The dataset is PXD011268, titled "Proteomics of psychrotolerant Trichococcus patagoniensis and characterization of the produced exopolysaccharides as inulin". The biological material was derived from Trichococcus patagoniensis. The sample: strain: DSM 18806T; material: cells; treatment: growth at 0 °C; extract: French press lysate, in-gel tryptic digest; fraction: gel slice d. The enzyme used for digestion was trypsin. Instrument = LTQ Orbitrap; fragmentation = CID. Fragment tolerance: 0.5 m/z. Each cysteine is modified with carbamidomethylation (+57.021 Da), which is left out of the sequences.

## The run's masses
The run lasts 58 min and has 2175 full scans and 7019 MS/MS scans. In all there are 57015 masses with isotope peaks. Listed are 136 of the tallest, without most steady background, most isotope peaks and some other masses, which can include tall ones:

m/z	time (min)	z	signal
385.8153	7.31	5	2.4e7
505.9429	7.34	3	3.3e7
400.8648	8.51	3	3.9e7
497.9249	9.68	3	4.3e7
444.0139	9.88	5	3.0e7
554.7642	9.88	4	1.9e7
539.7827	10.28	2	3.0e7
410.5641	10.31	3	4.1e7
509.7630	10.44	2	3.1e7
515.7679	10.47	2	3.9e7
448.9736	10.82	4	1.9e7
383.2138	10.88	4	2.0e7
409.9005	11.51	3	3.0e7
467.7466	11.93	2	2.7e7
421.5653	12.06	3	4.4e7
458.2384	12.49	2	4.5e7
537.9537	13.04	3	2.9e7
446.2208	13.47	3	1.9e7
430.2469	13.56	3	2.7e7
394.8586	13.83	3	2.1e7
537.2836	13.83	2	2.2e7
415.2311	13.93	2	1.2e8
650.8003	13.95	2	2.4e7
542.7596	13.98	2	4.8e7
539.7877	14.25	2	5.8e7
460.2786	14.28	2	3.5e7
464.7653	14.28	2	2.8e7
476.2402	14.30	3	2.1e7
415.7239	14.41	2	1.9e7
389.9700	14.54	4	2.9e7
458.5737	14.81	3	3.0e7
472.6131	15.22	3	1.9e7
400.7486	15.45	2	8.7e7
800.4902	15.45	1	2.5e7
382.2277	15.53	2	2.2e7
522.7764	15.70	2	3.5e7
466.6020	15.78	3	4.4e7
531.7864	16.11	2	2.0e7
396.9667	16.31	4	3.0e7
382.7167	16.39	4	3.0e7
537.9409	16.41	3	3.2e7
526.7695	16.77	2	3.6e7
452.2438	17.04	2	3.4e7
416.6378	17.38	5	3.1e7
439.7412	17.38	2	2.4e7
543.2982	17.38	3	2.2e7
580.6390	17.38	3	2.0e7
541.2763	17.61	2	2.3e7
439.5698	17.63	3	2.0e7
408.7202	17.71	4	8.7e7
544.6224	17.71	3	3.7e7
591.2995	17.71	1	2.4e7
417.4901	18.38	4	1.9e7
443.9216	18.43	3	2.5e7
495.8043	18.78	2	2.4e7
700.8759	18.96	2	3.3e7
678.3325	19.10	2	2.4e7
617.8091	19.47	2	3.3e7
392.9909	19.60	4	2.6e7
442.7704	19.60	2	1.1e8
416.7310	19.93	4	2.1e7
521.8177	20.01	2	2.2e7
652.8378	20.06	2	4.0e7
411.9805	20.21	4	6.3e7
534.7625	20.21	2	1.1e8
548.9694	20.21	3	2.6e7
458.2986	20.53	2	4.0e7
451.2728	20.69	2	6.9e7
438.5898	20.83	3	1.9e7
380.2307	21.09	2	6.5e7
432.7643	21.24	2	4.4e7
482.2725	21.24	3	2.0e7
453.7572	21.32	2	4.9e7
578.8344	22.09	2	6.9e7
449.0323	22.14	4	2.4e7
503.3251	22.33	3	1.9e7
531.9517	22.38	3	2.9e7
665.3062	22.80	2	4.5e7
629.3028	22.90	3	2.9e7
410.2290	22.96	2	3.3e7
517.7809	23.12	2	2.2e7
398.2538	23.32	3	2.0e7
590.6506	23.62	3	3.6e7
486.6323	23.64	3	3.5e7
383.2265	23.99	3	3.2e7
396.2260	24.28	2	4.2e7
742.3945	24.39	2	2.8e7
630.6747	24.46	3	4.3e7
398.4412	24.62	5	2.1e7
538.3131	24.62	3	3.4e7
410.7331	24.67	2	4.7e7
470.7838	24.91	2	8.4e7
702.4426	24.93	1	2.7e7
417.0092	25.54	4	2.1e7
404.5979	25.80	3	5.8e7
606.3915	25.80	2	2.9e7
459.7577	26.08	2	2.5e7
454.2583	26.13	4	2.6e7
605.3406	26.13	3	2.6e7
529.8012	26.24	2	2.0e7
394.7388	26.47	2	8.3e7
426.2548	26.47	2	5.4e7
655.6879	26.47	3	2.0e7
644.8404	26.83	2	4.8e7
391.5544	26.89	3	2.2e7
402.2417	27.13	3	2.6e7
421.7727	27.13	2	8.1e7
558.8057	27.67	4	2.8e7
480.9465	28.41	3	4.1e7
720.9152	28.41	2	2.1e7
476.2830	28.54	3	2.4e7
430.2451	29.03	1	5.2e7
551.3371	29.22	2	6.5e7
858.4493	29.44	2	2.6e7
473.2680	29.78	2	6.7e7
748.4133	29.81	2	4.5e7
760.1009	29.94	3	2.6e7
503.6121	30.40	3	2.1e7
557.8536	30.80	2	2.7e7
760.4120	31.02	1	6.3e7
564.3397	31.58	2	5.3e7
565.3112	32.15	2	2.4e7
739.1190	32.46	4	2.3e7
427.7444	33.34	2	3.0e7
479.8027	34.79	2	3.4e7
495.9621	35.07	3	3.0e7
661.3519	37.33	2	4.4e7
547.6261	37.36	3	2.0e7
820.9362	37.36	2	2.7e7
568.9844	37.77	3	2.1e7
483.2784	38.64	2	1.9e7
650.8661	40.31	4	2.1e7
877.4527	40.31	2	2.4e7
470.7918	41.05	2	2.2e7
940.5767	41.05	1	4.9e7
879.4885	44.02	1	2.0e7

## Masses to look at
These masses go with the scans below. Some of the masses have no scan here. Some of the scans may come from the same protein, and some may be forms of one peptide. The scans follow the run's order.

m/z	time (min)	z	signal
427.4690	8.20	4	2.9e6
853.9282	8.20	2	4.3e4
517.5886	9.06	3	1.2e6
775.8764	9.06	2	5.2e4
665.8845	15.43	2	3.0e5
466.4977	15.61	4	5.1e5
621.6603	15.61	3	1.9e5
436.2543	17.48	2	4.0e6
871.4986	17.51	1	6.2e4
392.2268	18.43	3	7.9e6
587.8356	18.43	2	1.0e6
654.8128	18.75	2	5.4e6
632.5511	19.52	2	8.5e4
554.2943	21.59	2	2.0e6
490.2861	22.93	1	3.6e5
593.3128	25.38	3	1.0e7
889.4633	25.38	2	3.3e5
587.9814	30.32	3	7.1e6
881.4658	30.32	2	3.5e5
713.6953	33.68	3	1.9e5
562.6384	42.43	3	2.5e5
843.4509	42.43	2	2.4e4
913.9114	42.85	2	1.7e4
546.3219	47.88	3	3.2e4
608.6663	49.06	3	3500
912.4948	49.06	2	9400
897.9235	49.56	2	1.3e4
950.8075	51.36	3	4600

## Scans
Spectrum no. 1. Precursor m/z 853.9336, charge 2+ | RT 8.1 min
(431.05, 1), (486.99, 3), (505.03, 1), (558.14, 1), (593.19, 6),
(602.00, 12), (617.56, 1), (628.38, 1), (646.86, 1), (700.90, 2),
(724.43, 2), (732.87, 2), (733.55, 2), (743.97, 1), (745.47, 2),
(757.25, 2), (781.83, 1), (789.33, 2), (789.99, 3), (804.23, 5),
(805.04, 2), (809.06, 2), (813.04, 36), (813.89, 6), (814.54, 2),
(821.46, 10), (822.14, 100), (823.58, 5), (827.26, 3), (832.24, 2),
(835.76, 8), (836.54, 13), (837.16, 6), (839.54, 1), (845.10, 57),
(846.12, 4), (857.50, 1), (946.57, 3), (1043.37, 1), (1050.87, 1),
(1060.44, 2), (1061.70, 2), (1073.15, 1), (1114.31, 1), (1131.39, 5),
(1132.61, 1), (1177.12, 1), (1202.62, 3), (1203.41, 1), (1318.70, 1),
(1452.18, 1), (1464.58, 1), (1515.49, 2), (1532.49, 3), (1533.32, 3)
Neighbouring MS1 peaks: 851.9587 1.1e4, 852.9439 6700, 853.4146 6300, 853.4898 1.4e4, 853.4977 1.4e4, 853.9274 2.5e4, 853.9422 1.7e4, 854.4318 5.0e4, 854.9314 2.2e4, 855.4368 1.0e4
Possible identities:
- EIM[Oxidation]DAANNSGASVKKR (confident)
Protein: Small ribosomal subunit protein uS7 (rpsG, A0A2T5IPA7)
Assigned peaks:
y9: 946.57
y10: 1060.44
y11: 1131.39
y12: 1202.62
y12++: 602.00
y15++: 789.33
b15: 1532.49
y8-H2O: 814.54
b4-H2O: 486.99
b15-NH3: 1515.49
parent-H2O++: 845.10
b15 isotope: 1533.32

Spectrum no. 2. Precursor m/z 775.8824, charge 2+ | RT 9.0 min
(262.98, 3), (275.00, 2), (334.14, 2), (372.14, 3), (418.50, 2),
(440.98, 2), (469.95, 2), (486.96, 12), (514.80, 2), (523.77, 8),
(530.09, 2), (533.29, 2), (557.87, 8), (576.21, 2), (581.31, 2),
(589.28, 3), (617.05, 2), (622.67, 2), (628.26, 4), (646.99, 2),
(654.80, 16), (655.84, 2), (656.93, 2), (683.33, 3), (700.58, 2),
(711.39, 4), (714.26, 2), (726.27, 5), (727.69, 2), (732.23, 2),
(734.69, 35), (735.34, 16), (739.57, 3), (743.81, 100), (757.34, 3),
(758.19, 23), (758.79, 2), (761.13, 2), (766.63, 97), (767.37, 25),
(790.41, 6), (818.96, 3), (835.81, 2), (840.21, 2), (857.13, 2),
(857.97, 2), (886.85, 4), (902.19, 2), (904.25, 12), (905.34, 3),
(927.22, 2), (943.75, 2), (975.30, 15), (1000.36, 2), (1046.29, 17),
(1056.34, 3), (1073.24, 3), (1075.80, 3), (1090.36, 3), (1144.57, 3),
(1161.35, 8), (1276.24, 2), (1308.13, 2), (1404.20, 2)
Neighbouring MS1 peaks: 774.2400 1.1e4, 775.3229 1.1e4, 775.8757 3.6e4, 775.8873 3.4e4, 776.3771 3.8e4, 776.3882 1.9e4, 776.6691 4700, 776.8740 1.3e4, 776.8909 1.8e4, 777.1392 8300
Compared with scan 1, the neutral mass is about 156.10 Da lighter. Moved by the same mass, divided by the ion's charge: scan 1's y9 to 790.41 (y8 here), y10 to 904.25 (y9 here), y11 to 975.30 (y10 here), y12 to 1046.29 (y11 here), y12++ to 523.77 (y11++ here).
Possible identities:
- EIM[Oxidation]DAANNSGASVKK (confident)
Protein: Small ribosomal subunit protein uS7 (rpsG, A0A2T5IPA7)
Assigned peaks:
y2: 275.00
y6: 589.28
y8: 790.41
y9: 904.25
y10: 975.30
y11: 1046.29
y11++: 523.77
y12: 1161.35
y13++: 654.80
y14++: 711.39
b6: 646.99
b7: 761.13
b11: 1090.36
b13: 1276.24
b3-H2O: 372.14
b4-H2O: 486.96
b5-H2O: 557.87
b11-NH3: 1073.24
parent-H2O++: 766.63
y9 isotope: 905.34

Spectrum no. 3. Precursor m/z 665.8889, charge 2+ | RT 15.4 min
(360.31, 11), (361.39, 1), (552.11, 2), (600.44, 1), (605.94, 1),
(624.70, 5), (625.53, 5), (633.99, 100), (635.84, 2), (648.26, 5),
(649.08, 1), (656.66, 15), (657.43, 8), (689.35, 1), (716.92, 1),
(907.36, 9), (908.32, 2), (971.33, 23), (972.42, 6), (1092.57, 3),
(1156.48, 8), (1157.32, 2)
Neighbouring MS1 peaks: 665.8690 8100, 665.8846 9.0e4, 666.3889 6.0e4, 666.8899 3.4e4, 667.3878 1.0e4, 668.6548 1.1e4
Possible identities:
- LINRIM[Oxidation]VDGKR (probable)
Protein: Small ribosomal subunit protein uS7 (rpsG, A0A2T5IPA7)
Assigned peaks:
y3: 360.31
b8: 971.33
b10: 1156.48
parent-H2O++: 656.66
y3 isotope: 361.39
b10 isotope: 1157.32

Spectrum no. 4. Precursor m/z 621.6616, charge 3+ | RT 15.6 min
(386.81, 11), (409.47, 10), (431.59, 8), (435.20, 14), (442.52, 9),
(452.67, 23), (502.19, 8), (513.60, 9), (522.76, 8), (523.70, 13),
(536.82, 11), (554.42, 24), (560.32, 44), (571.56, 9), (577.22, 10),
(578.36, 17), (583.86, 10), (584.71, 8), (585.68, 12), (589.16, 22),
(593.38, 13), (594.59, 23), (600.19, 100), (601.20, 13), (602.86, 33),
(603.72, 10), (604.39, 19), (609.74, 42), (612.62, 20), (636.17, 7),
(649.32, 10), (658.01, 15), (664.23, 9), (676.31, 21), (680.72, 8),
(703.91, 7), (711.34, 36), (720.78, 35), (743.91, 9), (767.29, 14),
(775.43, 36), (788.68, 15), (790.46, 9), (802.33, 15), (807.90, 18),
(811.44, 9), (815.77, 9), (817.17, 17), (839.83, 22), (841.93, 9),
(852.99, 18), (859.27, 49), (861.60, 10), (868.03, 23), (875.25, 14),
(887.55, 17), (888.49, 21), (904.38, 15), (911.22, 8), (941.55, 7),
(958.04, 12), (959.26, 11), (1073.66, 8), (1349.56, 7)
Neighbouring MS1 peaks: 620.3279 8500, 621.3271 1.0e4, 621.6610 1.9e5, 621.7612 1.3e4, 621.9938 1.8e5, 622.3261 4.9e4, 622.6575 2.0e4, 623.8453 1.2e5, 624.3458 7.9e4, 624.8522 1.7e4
Compared with scan 2, the neutral mass is about 312.21 Da heavier. Recurring here: scan 2's y6, y8, y9, y11++ and y14++.
Possible identities:
- LAKEIM[Oxidation]DAANNSGASVKK (confident)
Protein: Small ribosomal subunit protein uS7 (rpsG, A0A2T5IPA7)
Assigned peaks:
y6: 589.16
y7: 676.31
y8: 790.46
y9: 904.38
y9++: 452.67
y11++: 523.70
y14++: 711.34
y15++: 775.43
y16++: 839.83
y16+++: 560.32
y17++: 875.25
b7: 817.17
b8: 888.49
b11++: 594.59
b17++: 859.27
b9-H2O: 941.55

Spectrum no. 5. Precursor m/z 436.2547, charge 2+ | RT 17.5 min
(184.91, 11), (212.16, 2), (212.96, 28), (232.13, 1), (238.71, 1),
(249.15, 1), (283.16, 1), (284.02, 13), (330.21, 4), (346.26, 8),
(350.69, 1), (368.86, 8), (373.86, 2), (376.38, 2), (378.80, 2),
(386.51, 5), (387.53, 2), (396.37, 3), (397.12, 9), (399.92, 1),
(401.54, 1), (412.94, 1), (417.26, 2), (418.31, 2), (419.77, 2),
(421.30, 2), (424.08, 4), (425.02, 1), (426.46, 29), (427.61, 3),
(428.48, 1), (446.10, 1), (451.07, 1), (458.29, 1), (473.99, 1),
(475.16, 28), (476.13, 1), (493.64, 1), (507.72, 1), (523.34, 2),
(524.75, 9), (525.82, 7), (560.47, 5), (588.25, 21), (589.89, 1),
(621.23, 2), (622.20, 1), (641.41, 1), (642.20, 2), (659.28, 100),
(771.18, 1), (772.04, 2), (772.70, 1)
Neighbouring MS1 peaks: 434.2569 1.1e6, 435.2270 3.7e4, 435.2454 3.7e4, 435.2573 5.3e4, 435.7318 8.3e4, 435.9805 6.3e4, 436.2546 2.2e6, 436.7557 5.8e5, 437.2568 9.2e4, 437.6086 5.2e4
Possible identities:
- VLAIENGR (confident)
Protein: Cell division ATP-binding protein FtsE (ftsE, A0A2T5IMJ0)
Assigned peaks:
y3: 346.26
y4: 475.16
y5: 588.25
y6: 659.28
y6++: 330.21
y7++: 386.51
b2: 212.96
b3: 284.02
b4: 397.12
a2: 184.91
y4 isotope: 476.13

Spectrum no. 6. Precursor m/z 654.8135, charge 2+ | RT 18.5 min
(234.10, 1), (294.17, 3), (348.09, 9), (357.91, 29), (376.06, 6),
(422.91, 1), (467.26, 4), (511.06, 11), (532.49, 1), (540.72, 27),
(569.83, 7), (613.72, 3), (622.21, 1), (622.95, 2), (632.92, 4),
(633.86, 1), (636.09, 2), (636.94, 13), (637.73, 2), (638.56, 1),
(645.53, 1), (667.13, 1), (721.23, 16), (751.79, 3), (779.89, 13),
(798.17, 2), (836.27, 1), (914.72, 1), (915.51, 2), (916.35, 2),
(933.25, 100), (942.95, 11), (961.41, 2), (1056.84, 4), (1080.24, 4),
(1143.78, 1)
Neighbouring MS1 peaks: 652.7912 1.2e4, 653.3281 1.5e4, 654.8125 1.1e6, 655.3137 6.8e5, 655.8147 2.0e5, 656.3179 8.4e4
Possible identities:
- EVM[Oxidation]PDPIYNSK (confident)
Protein: Small ribosomal subunit protein uS7 (rpsG, A0A2T5IPA7)
Assigned peaks:
y4: 511.06
y6: 721.23
y8: 933.25
y8++: 467.26
y9: 1080.24
y9++: 540.72
b3: 376.06
b7: 798.17
y8-NH3: 916.35
b3-H2O: 357.91
y3 or a3: 348.09

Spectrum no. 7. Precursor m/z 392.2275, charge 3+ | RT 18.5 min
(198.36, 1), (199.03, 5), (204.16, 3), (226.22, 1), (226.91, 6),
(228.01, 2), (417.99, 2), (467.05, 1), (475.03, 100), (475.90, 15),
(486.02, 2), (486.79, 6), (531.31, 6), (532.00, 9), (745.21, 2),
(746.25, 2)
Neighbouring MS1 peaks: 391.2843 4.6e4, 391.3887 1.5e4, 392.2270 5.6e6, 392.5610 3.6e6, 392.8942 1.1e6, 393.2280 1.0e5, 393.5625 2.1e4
Possible identities:
- LINRIM[Oxidation]VDGK (probable)
Protein: Small ribosomal subunit protein uS7 (rpsG, A0A2T5IPA7)
Assigned peaks:
y2: 204.16
y8++: 475.03
y9++: 531.31
b2: 226.91
b8++: 486.02
a2: 199.03

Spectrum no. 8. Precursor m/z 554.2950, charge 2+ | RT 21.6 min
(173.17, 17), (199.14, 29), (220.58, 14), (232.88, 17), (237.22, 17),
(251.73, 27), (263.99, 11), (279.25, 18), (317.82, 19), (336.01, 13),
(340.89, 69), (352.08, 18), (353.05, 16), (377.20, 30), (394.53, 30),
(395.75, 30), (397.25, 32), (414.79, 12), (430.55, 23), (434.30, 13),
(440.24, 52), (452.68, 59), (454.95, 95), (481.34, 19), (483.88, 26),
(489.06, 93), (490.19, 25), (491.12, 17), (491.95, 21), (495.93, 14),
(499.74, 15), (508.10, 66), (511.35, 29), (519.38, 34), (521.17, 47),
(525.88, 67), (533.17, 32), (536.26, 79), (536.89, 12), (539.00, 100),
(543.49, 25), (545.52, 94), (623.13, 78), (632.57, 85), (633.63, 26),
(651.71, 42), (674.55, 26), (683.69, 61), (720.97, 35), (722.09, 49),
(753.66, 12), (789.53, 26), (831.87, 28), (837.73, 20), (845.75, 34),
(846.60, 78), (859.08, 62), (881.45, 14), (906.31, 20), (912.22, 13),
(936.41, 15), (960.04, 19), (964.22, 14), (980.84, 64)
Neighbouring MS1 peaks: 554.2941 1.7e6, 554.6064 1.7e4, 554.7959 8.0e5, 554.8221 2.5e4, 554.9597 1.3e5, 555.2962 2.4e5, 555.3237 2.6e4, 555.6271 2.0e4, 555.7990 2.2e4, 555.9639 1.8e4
Possible identities: unknown

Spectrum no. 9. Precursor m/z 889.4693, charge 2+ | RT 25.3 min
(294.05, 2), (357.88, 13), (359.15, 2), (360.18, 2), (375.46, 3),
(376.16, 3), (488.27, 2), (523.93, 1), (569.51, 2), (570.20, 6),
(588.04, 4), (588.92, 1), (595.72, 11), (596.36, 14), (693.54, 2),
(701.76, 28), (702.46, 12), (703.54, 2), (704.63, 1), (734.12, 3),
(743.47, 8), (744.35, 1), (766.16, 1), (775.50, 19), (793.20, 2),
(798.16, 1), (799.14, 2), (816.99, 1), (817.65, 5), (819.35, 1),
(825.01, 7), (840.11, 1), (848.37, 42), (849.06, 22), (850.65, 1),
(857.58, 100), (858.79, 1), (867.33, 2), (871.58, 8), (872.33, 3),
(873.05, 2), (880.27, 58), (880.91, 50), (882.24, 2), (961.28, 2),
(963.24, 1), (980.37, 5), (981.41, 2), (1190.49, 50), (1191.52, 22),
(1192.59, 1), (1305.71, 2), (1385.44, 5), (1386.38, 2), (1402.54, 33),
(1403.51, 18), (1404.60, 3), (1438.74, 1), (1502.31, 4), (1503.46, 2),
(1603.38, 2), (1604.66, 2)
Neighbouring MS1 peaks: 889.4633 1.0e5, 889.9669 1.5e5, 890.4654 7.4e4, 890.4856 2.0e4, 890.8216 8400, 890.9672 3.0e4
Compared with scan 6, the neutral mass is about 469.31 Da heavier. Recurring here: that scan's b3 and b7. Shifted by that mass, divided by the ion's charge: scan 6's y4 to 980.37 (y8 here), y6 to 1190.49 (y10 here), y8 to 1402.54 (y12 here), y8++ to 701.76 (y12++ here), y9++ to 775.50 (y13++ here).
Possible identities:
- EVM[Oxidation]PDPIYNSKLVTR (confident)
Protein: Small ribosomal subunit protein uS7 (rpsG, A0A2T5IPA7)
Assigned peaks:
y4: 488.27
y8: 980.37
y10: 1190.49
y10++: 595.72
y11: 1305.71
y12: 1402.54
y12++: 701.76
y13++: 775.50
y14++: 825.01
b3: 376.16
b5: 588.04
b7: 798.16
b8: 961.28
b3-H2O: 357.88
b5-H2O: 570.20
b12-H2O: 1385.44
parent-H2O++: 880.27
b5 isotope: 588.92
y8 isotope: 981.41
y10 isotope: 1191.52
b12-H2O isotope: 1386.38

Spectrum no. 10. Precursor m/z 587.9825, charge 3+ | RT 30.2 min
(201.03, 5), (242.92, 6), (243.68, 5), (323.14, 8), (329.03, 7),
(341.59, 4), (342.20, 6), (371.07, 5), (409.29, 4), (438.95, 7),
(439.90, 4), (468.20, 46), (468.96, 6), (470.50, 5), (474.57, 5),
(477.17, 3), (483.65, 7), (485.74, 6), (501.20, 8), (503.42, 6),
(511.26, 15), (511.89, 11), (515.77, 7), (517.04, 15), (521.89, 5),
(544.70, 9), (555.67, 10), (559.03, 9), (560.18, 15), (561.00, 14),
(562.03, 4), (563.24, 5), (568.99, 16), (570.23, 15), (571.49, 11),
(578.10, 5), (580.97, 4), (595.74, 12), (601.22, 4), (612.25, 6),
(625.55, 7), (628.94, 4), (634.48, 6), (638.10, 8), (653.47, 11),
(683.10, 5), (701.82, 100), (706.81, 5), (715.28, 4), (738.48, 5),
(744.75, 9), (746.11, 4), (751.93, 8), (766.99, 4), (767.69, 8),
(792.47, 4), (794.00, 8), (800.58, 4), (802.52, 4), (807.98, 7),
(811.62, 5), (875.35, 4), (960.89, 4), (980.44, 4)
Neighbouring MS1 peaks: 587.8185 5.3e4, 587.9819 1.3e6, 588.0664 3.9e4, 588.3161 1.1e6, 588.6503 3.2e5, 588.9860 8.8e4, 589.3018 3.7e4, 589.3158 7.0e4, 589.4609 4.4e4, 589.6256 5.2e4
Compared with scan 9, this peptide measures about 16.00 Da lighter. Recurring here: that scan's y8, y10++ and y12++. Shifted by that mass, divided by the ion's charge: scan 9's y13++ to 767.69.
Possible identities:
- EVMPDPIYNSKLVTR (confident)
Protein: Small ribosomal subunit protein uS7 (rpsG, A0A2T5IPA7)
Assigned peaks:
y7++: 409.29
y8: 980.44
y10++: 595.74
y11++: 653.47
y12++: 701.82
y12+++: 468.20
y13++: 767.69
b3-H2O: 342.20
a2: 201.03

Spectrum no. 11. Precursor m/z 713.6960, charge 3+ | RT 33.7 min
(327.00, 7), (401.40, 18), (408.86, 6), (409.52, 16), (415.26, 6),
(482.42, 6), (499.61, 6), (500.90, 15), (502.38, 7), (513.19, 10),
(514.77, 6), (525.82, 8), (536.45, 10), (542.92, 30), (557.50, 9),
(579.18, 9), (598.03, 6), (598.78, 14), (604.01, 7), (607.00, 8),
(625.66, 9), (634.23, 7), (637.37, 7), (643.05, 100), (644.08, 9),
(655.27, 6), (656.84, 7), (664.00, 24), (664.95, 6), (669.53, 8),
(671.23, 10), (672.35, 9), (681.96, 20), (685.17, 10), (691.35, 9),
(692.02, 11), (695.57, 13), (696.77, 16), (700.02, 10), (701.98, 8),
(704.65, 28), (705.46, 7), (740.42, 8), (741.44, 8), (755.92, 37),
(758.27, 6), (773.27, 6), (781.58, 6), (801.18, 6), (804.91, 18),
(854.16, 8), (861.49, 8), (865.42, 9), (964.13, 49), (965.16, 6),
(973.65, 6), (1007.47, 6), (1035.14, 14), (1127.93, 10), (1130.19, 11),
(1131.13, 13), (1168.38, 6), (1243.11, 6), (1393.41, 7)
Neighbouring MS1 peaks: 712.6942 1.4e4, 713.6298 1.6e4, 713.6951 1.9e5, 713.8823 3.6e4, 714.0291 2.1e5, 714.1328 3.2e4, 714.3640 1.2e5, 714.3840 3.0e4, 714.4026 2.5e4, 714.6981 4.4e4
Possible identities:
- IVPETVEEKFINSGYEER (probable)
Protein: Acyl-CoA hydrolase (C8U37_1295, A0A2T5I952)
Assigned peaks:
y6: 740.42
y16++: 964.13
b9++: 513.19
y4-NH3: 579.18
b9-H2O: 1007.47
b12-H2O++: 691.35
y16+++ or b11++: 643.05

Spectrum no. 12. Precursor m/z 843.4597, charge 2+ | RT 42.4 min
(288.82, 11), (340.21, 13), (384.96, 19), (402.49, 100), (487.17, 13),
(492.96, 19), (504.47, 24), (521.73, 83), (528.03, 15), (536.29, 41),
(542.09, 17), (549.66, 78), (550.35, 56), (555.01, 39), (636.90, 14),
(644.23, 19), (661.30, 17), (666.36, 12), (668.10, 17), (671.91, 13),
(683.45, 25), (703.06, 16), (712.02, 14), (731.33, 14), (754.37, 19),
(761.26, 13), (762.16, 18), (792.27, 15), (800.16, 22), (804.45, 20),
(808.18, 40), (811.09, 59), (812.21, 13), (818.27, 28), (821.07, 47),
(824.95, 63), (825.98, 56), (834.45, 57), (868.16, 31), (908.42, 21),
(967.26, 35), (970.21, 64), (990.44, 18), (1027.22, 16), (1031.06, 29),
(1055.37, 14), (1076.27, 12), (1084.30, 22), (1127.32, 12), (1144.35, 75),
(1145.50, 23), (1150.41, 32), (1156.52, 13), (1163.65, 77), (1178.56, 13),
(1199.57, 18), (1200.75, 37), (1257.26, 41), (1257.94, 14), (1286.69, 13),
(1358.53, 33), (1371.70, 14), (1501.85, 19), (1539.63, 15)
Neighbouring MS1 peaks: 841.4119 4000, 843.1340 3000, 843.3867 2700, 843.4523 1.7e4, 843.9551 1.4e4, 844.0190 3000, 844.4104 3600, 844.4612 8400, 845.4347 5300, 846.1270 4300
Possible identities:
- GKAATILYNAFEM[Oxidation]IK (confident)
Protein: Small ribosomal subunit protein uS7 (rpsG, A0A2T5IPA7)
Assigned peaks:
y4: 536.29
y6: 754.37
y7: 868.16
y8: 1031.06
y9: 1144.35
y10: 1257.26
y11: 1358.53
b6: 542.09
b8: 818.27
b11: 1150.41
b14: 1539.63
y9-NH3: 1127.32
b8-H2O: 800.16
parent-H2O++: 834.45
y9 isotope: 1145.50

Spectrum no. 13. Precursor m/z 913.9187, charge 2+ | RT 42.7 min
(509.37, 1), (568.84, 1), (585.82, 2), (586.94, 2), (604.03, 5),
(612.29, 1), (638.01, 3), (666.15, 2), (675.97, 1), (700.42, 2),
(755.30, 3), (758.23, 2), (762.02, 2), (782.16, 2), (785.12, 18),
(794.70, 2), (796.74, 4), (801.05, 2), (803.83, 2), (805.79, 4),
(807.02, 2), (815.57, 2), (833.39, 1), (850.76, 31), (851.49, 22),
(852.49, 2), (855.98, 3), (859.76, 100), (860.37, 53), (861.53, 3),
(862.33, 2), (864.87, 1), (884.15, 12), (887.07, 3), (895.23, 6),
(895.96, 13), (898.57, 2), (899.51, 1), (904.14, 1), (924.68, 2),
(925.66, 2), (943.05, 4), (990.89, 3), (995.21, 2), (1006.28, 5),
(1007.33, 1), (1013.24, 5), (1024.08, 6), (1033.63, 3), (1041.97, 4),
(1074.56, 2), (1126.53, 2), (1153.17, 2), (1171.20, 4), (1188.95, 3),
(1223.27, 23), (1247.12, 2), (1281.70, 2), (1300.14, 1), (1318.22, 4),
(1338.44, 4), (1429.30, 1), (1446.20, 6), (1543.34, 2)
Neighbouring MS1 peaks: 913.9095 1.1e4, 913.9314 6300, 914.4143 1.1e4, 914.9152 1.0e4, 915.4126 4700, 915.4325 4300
Possible identities:
- ESTGNDPLEVFEQAM[Dioxidation]K (probable)
Protein: Small ribosomal subunit protein uS7 (rpsG, A0A2T5IPA7)
Assigned peaks:
y5: 638.01
y6: 785.12
y7: 884.15
y8: 1013.24
y10: 1223.27
y11: 1338.44
y13++: 755.30
y14++: 805.79
b6: 604.03
b9: 943.05
b12: 1318.22
y8-H2O: 995.21
b10-H2O: 1024.08
b11-H2O: 1171.20

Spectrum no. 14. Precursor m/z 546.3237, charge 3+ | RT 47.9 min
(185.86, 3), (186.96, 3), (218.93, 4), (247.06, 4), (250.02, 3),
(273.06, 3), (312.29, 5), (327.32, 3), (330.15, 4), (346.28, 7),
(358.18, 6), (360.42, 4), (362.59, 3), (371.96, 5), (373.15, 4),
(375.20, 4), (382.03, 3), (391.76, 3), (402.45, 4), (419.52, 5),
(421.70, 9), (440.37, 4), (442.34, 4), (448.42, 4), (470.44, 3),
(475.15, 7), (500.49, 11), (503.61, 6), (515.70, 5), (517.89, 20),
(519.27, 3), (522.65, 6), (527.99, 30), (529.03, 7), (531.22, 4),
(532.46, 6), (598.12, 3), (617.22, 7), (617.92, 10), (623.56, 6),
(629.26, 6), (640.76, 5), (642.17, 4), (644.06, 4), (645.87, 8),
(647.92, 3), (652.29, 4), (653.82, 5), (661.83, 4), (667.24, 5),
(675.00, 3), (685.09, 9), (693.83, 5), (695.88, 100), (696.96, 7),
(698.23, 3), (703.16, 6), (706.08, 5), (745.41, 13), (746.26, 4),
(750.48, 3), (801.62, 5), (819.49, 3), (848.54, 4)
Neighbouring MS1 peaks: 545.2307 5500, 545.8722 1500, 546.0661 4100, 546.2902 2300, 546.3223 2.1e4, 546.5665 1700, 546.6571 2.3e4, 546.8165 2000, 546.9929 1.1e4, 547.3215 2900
Possible identities:
- FVGVVFQDFKLLPK (confident)
Protein: Cell division ATP-binding protein FtsE (ftsE, A0A2T5IMJ0)
Assigned peaks:
y4: 470.44
y10++: 617.92
y12++: 695.88
b2: 247.06
y7-H2O++: 421.70
y6 or y13++: 745.41

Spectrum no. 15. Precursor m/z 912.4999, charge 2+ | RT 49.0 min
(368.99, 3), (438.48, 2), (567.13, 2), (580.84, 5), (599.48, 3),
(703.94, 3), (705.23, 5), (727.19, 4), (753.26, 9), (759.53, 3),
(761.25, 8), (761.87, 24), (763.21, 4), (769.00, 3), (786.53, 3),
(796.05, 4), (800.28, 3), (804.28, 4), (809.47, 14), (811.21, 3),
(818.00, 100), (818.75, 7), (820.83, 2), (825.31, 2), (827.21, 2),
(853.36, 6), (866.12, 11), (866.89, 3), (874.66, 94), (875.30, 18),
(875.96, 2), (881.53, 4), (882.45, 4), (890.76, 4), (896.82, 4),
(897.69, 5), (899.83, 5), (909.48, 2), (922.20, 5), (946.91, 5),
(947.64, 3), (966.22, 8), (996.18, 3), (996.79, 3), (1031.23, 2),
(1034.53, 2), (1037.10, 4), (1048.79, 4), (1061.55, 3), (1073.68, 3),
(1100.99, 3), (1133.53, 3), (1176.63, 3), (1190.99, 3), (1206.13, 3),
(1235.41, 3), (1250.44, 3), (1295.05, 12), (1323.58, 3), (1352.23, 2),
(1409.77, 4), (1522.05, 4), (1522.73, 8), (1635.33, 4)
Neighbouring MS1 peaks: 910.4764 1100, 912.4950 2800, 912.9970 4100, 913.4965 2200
Possible identities:
- AVFYSEVLKEENLIIG (confident)
Protein: Putative membrane protein (C8U37_1064, A0A2T5IM19)
Assigned peaks:
b8: 909.48
b12: 1409.77
b13: 1522.73
b13++: 761.87
b15++: 874.66
b14-H2O++: 809.47
b15-H2O++: 866.12
a8: 881.53

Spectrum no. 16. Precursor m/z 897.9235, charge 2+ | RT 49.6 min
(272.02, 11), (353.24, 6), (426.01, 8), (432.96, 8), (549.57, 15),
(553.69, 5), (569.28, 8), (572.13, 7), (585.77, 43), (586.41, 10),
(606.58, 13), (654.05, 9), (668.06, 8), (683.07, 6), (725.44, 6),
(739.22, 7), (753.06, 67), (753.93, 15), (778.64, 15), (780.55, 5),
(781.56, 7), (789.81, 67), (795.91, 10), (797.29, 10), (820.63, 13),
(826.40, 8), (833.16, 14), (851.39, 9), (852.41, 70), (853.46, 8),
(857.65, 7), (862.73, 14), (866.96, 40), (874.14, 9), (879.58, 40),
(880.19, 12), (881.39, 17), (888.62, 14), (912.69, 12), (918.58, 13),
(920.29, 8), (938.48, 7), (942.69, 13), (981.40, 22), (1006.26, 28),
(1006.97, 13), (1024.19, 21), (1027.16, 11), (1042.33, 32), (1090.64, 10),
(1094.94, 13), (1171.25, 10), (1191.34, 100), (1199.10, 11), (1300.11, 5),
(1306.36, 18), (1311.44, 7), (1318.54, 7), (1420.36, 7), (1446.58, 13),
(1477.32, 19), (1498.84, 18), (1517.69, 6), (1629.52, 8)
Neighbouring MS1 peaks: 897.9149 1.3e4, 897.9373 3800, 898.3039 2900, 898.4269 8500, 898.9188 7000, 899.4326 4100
Compared with scan 13, this peptide measures about 31.99 Da lighter. The peaks in common include scan 13's b12. Moved by the same mass: scan 13's y6 to 753.06, y7 to 852.41, y8 to 981.40, y10 to 1191.34, y11 to 1306.36.
Possible identities:
- ESTGNDPLEVFEQAMK (confident)
Protein: Small ribosomal subunit protein uS7 (rpsG, A0A2T5IPA7)
Assigned peaks:
y6: 753.06
y7: 852.41
y8: 981.40
y10: 1191.34
y11: 1306.36
y12: 1420.36
y13: 1477.32
y13++: 739.22
y14++: 789.81
y15++: 833.16
b10: 1042.33
b12: 1318.54
b13: 1446.58
b14: 1517.69
b7-H2O: 683.07
b8-NH3: 797.29
b10-H2O: 1024.19
b11-H2O: 1171.25
parent-H2O++: 888.62
y6 isotope: 753.93
y7 isotope: 853.46

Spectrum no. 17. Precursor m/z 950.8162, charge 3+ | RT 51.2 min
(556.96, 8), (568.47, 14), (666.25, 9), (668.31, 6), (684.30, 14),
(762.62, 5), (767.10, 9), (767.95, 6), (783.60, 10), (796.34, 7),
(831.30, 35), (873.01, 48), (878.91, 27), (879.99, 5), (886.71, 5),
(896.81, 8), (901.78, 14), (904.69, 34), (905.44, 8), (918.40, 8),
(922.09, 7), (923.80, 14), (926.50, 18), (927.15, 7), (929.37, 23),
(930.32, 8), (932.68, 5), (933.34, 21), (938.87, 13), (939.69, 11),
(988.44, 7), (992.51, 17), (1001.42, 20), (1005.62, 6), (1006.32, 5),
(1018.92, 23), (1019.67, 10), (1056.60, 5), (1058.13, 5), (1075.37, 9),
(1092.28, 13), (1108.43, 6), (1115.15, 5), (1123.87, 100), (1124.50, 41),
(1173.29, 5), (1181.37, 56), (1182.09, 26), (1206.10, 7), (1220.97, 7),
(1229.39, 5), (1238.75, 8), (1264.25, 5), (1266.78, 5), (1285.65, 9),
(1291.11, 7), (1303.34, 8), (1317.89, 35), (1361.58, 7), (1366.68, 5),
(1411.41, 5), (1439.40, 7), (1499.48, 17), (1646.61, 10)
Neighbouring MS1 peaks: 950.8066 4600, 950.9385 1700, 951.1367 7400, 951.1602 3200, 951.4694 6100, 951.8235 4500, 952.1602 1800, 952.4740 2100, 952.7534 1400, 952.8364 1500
Possible identities:
- ESTGNDPLEVFEQAM[Oxidation]KNIM[Oxidation]PVLEVK (probable)
Protein: Small ribosomal subunit protein uS7 (rpsG, A0A2T5IPA7)
Assigned peaks:
y13++: 767.10
y15++: 904.69
y17++: 1018.92
y19++: 1124.50
y20++: 1181.37
y23++: 1317.89
y23+++: 878.91
b23++: 1303.34
y19-H2O++: 1115.15
y23-H2O+++: 873.01
b8-H2O: 796.34
b15-H2O: 1646.61
b18-H2O++: 1001.42
y6 or b7-NH3: 684.30
y7 or y14++: 831.30
y8-H2O or b9-NH3: 926.50

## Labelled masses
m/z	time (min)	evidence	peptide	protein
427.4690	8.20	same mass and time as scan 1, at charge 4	EIM[Oxidation]DAANNSGASVKKR	rpsG
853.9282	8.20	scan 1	EIM[Oxidation]DAANNSGASVKKR	rpsG
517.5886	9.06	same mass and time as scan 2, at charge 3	EIM[Oxidation]DAANNSGASVKK	rpsG
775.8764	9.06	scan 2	EIM[Oxidation]DAANNSGASVKK	rpsG
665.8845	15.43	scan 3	LINRIM[Oxidation]VDGKR	rpsG
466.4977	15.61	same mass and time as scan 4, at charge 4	LAKEIM[Oxidation]DAANNSGASVKK	rpsG
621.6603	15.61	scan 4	LAKEIM[Oxidation]DAANNSGASVKK	rpsG
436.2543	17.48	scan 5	VLAIENGR	ftsE
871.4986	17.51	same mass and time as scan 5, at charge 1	VLAIENGR	ftsE
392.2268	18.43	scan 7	LINRIM[Oxidation]VDGK	rpsG
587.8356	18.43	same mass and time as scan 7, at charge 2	LINRIM[Oxidation]VDGK	rpsG
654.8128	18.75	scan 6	EVM[Oxidation]PDPIYNSK	rpsG
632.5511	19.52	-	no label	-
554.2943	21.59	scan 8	no label	-
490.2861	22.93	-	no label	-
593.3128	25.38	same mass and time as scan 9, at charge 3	EVM[Oxidation]PDPIYNSKLVTR	rpsG
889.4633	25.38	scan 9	EVM[Oxidation]PDPIYNSKLVTR	rpsG
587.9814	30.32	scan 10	EVMPDPIYNSKLVTR	rpsG
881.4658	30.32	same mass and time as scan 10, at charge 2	EVMPDPIYNSKLVTR	rpsG
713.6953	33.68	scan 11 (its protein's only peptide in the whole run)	IVPETVEEKFINSGYEER	Acyl-CoA hydrolase (A0A2T5I952) (rests on one peptide)
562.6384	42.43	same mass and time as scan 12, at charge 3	GKAATILYNAFEM[Oxidation]IK	rpsG
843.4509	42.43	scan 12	GKAATILYNAFEM[Oxidation]IK	rpsG
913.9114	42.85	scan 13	ESTGNDPLEVFEQAM[Dioxidation]K	rpsG
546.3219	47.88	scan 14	FVGVVFQDFKLLPK	ftsE
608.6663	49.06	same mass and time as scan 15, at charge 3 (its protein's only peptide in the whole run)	AVFYSEVLKEENLIIG	Putative membrane protein (A0A2T5IM19) (rests on one peptide)
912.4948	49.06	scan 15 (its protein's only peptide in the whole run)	AVFYSEVLKEENLIIG	Putative membrane protein (A0A2T5IM19) (rests on one peptide)
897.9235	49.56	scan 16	ESTGNDPLEVFEQAMK	rpsG
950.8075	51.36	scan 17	ESTGNDPLEVFEQAM[Oxidation]KNIM[Oxidation]PVLEVK	rpsG

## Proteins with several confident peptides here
- Scans 1, 2, 3, 4, 6, 7, 9, 10, 12, 13, 16 and 17: 10 peptides of Small ribosomal subunit protein uS7 (rpsG, A0A2T5IPA7). These scans cover residues 11-76 and 120-138 of its 156 residues.
- Scans 5 and 14: 2 peptides of Cell division ATP-binding protein FtsE (ftsE, A0A2T5IMJ0). These scans cover residues 80-93 and 207-214 of its 228 residues.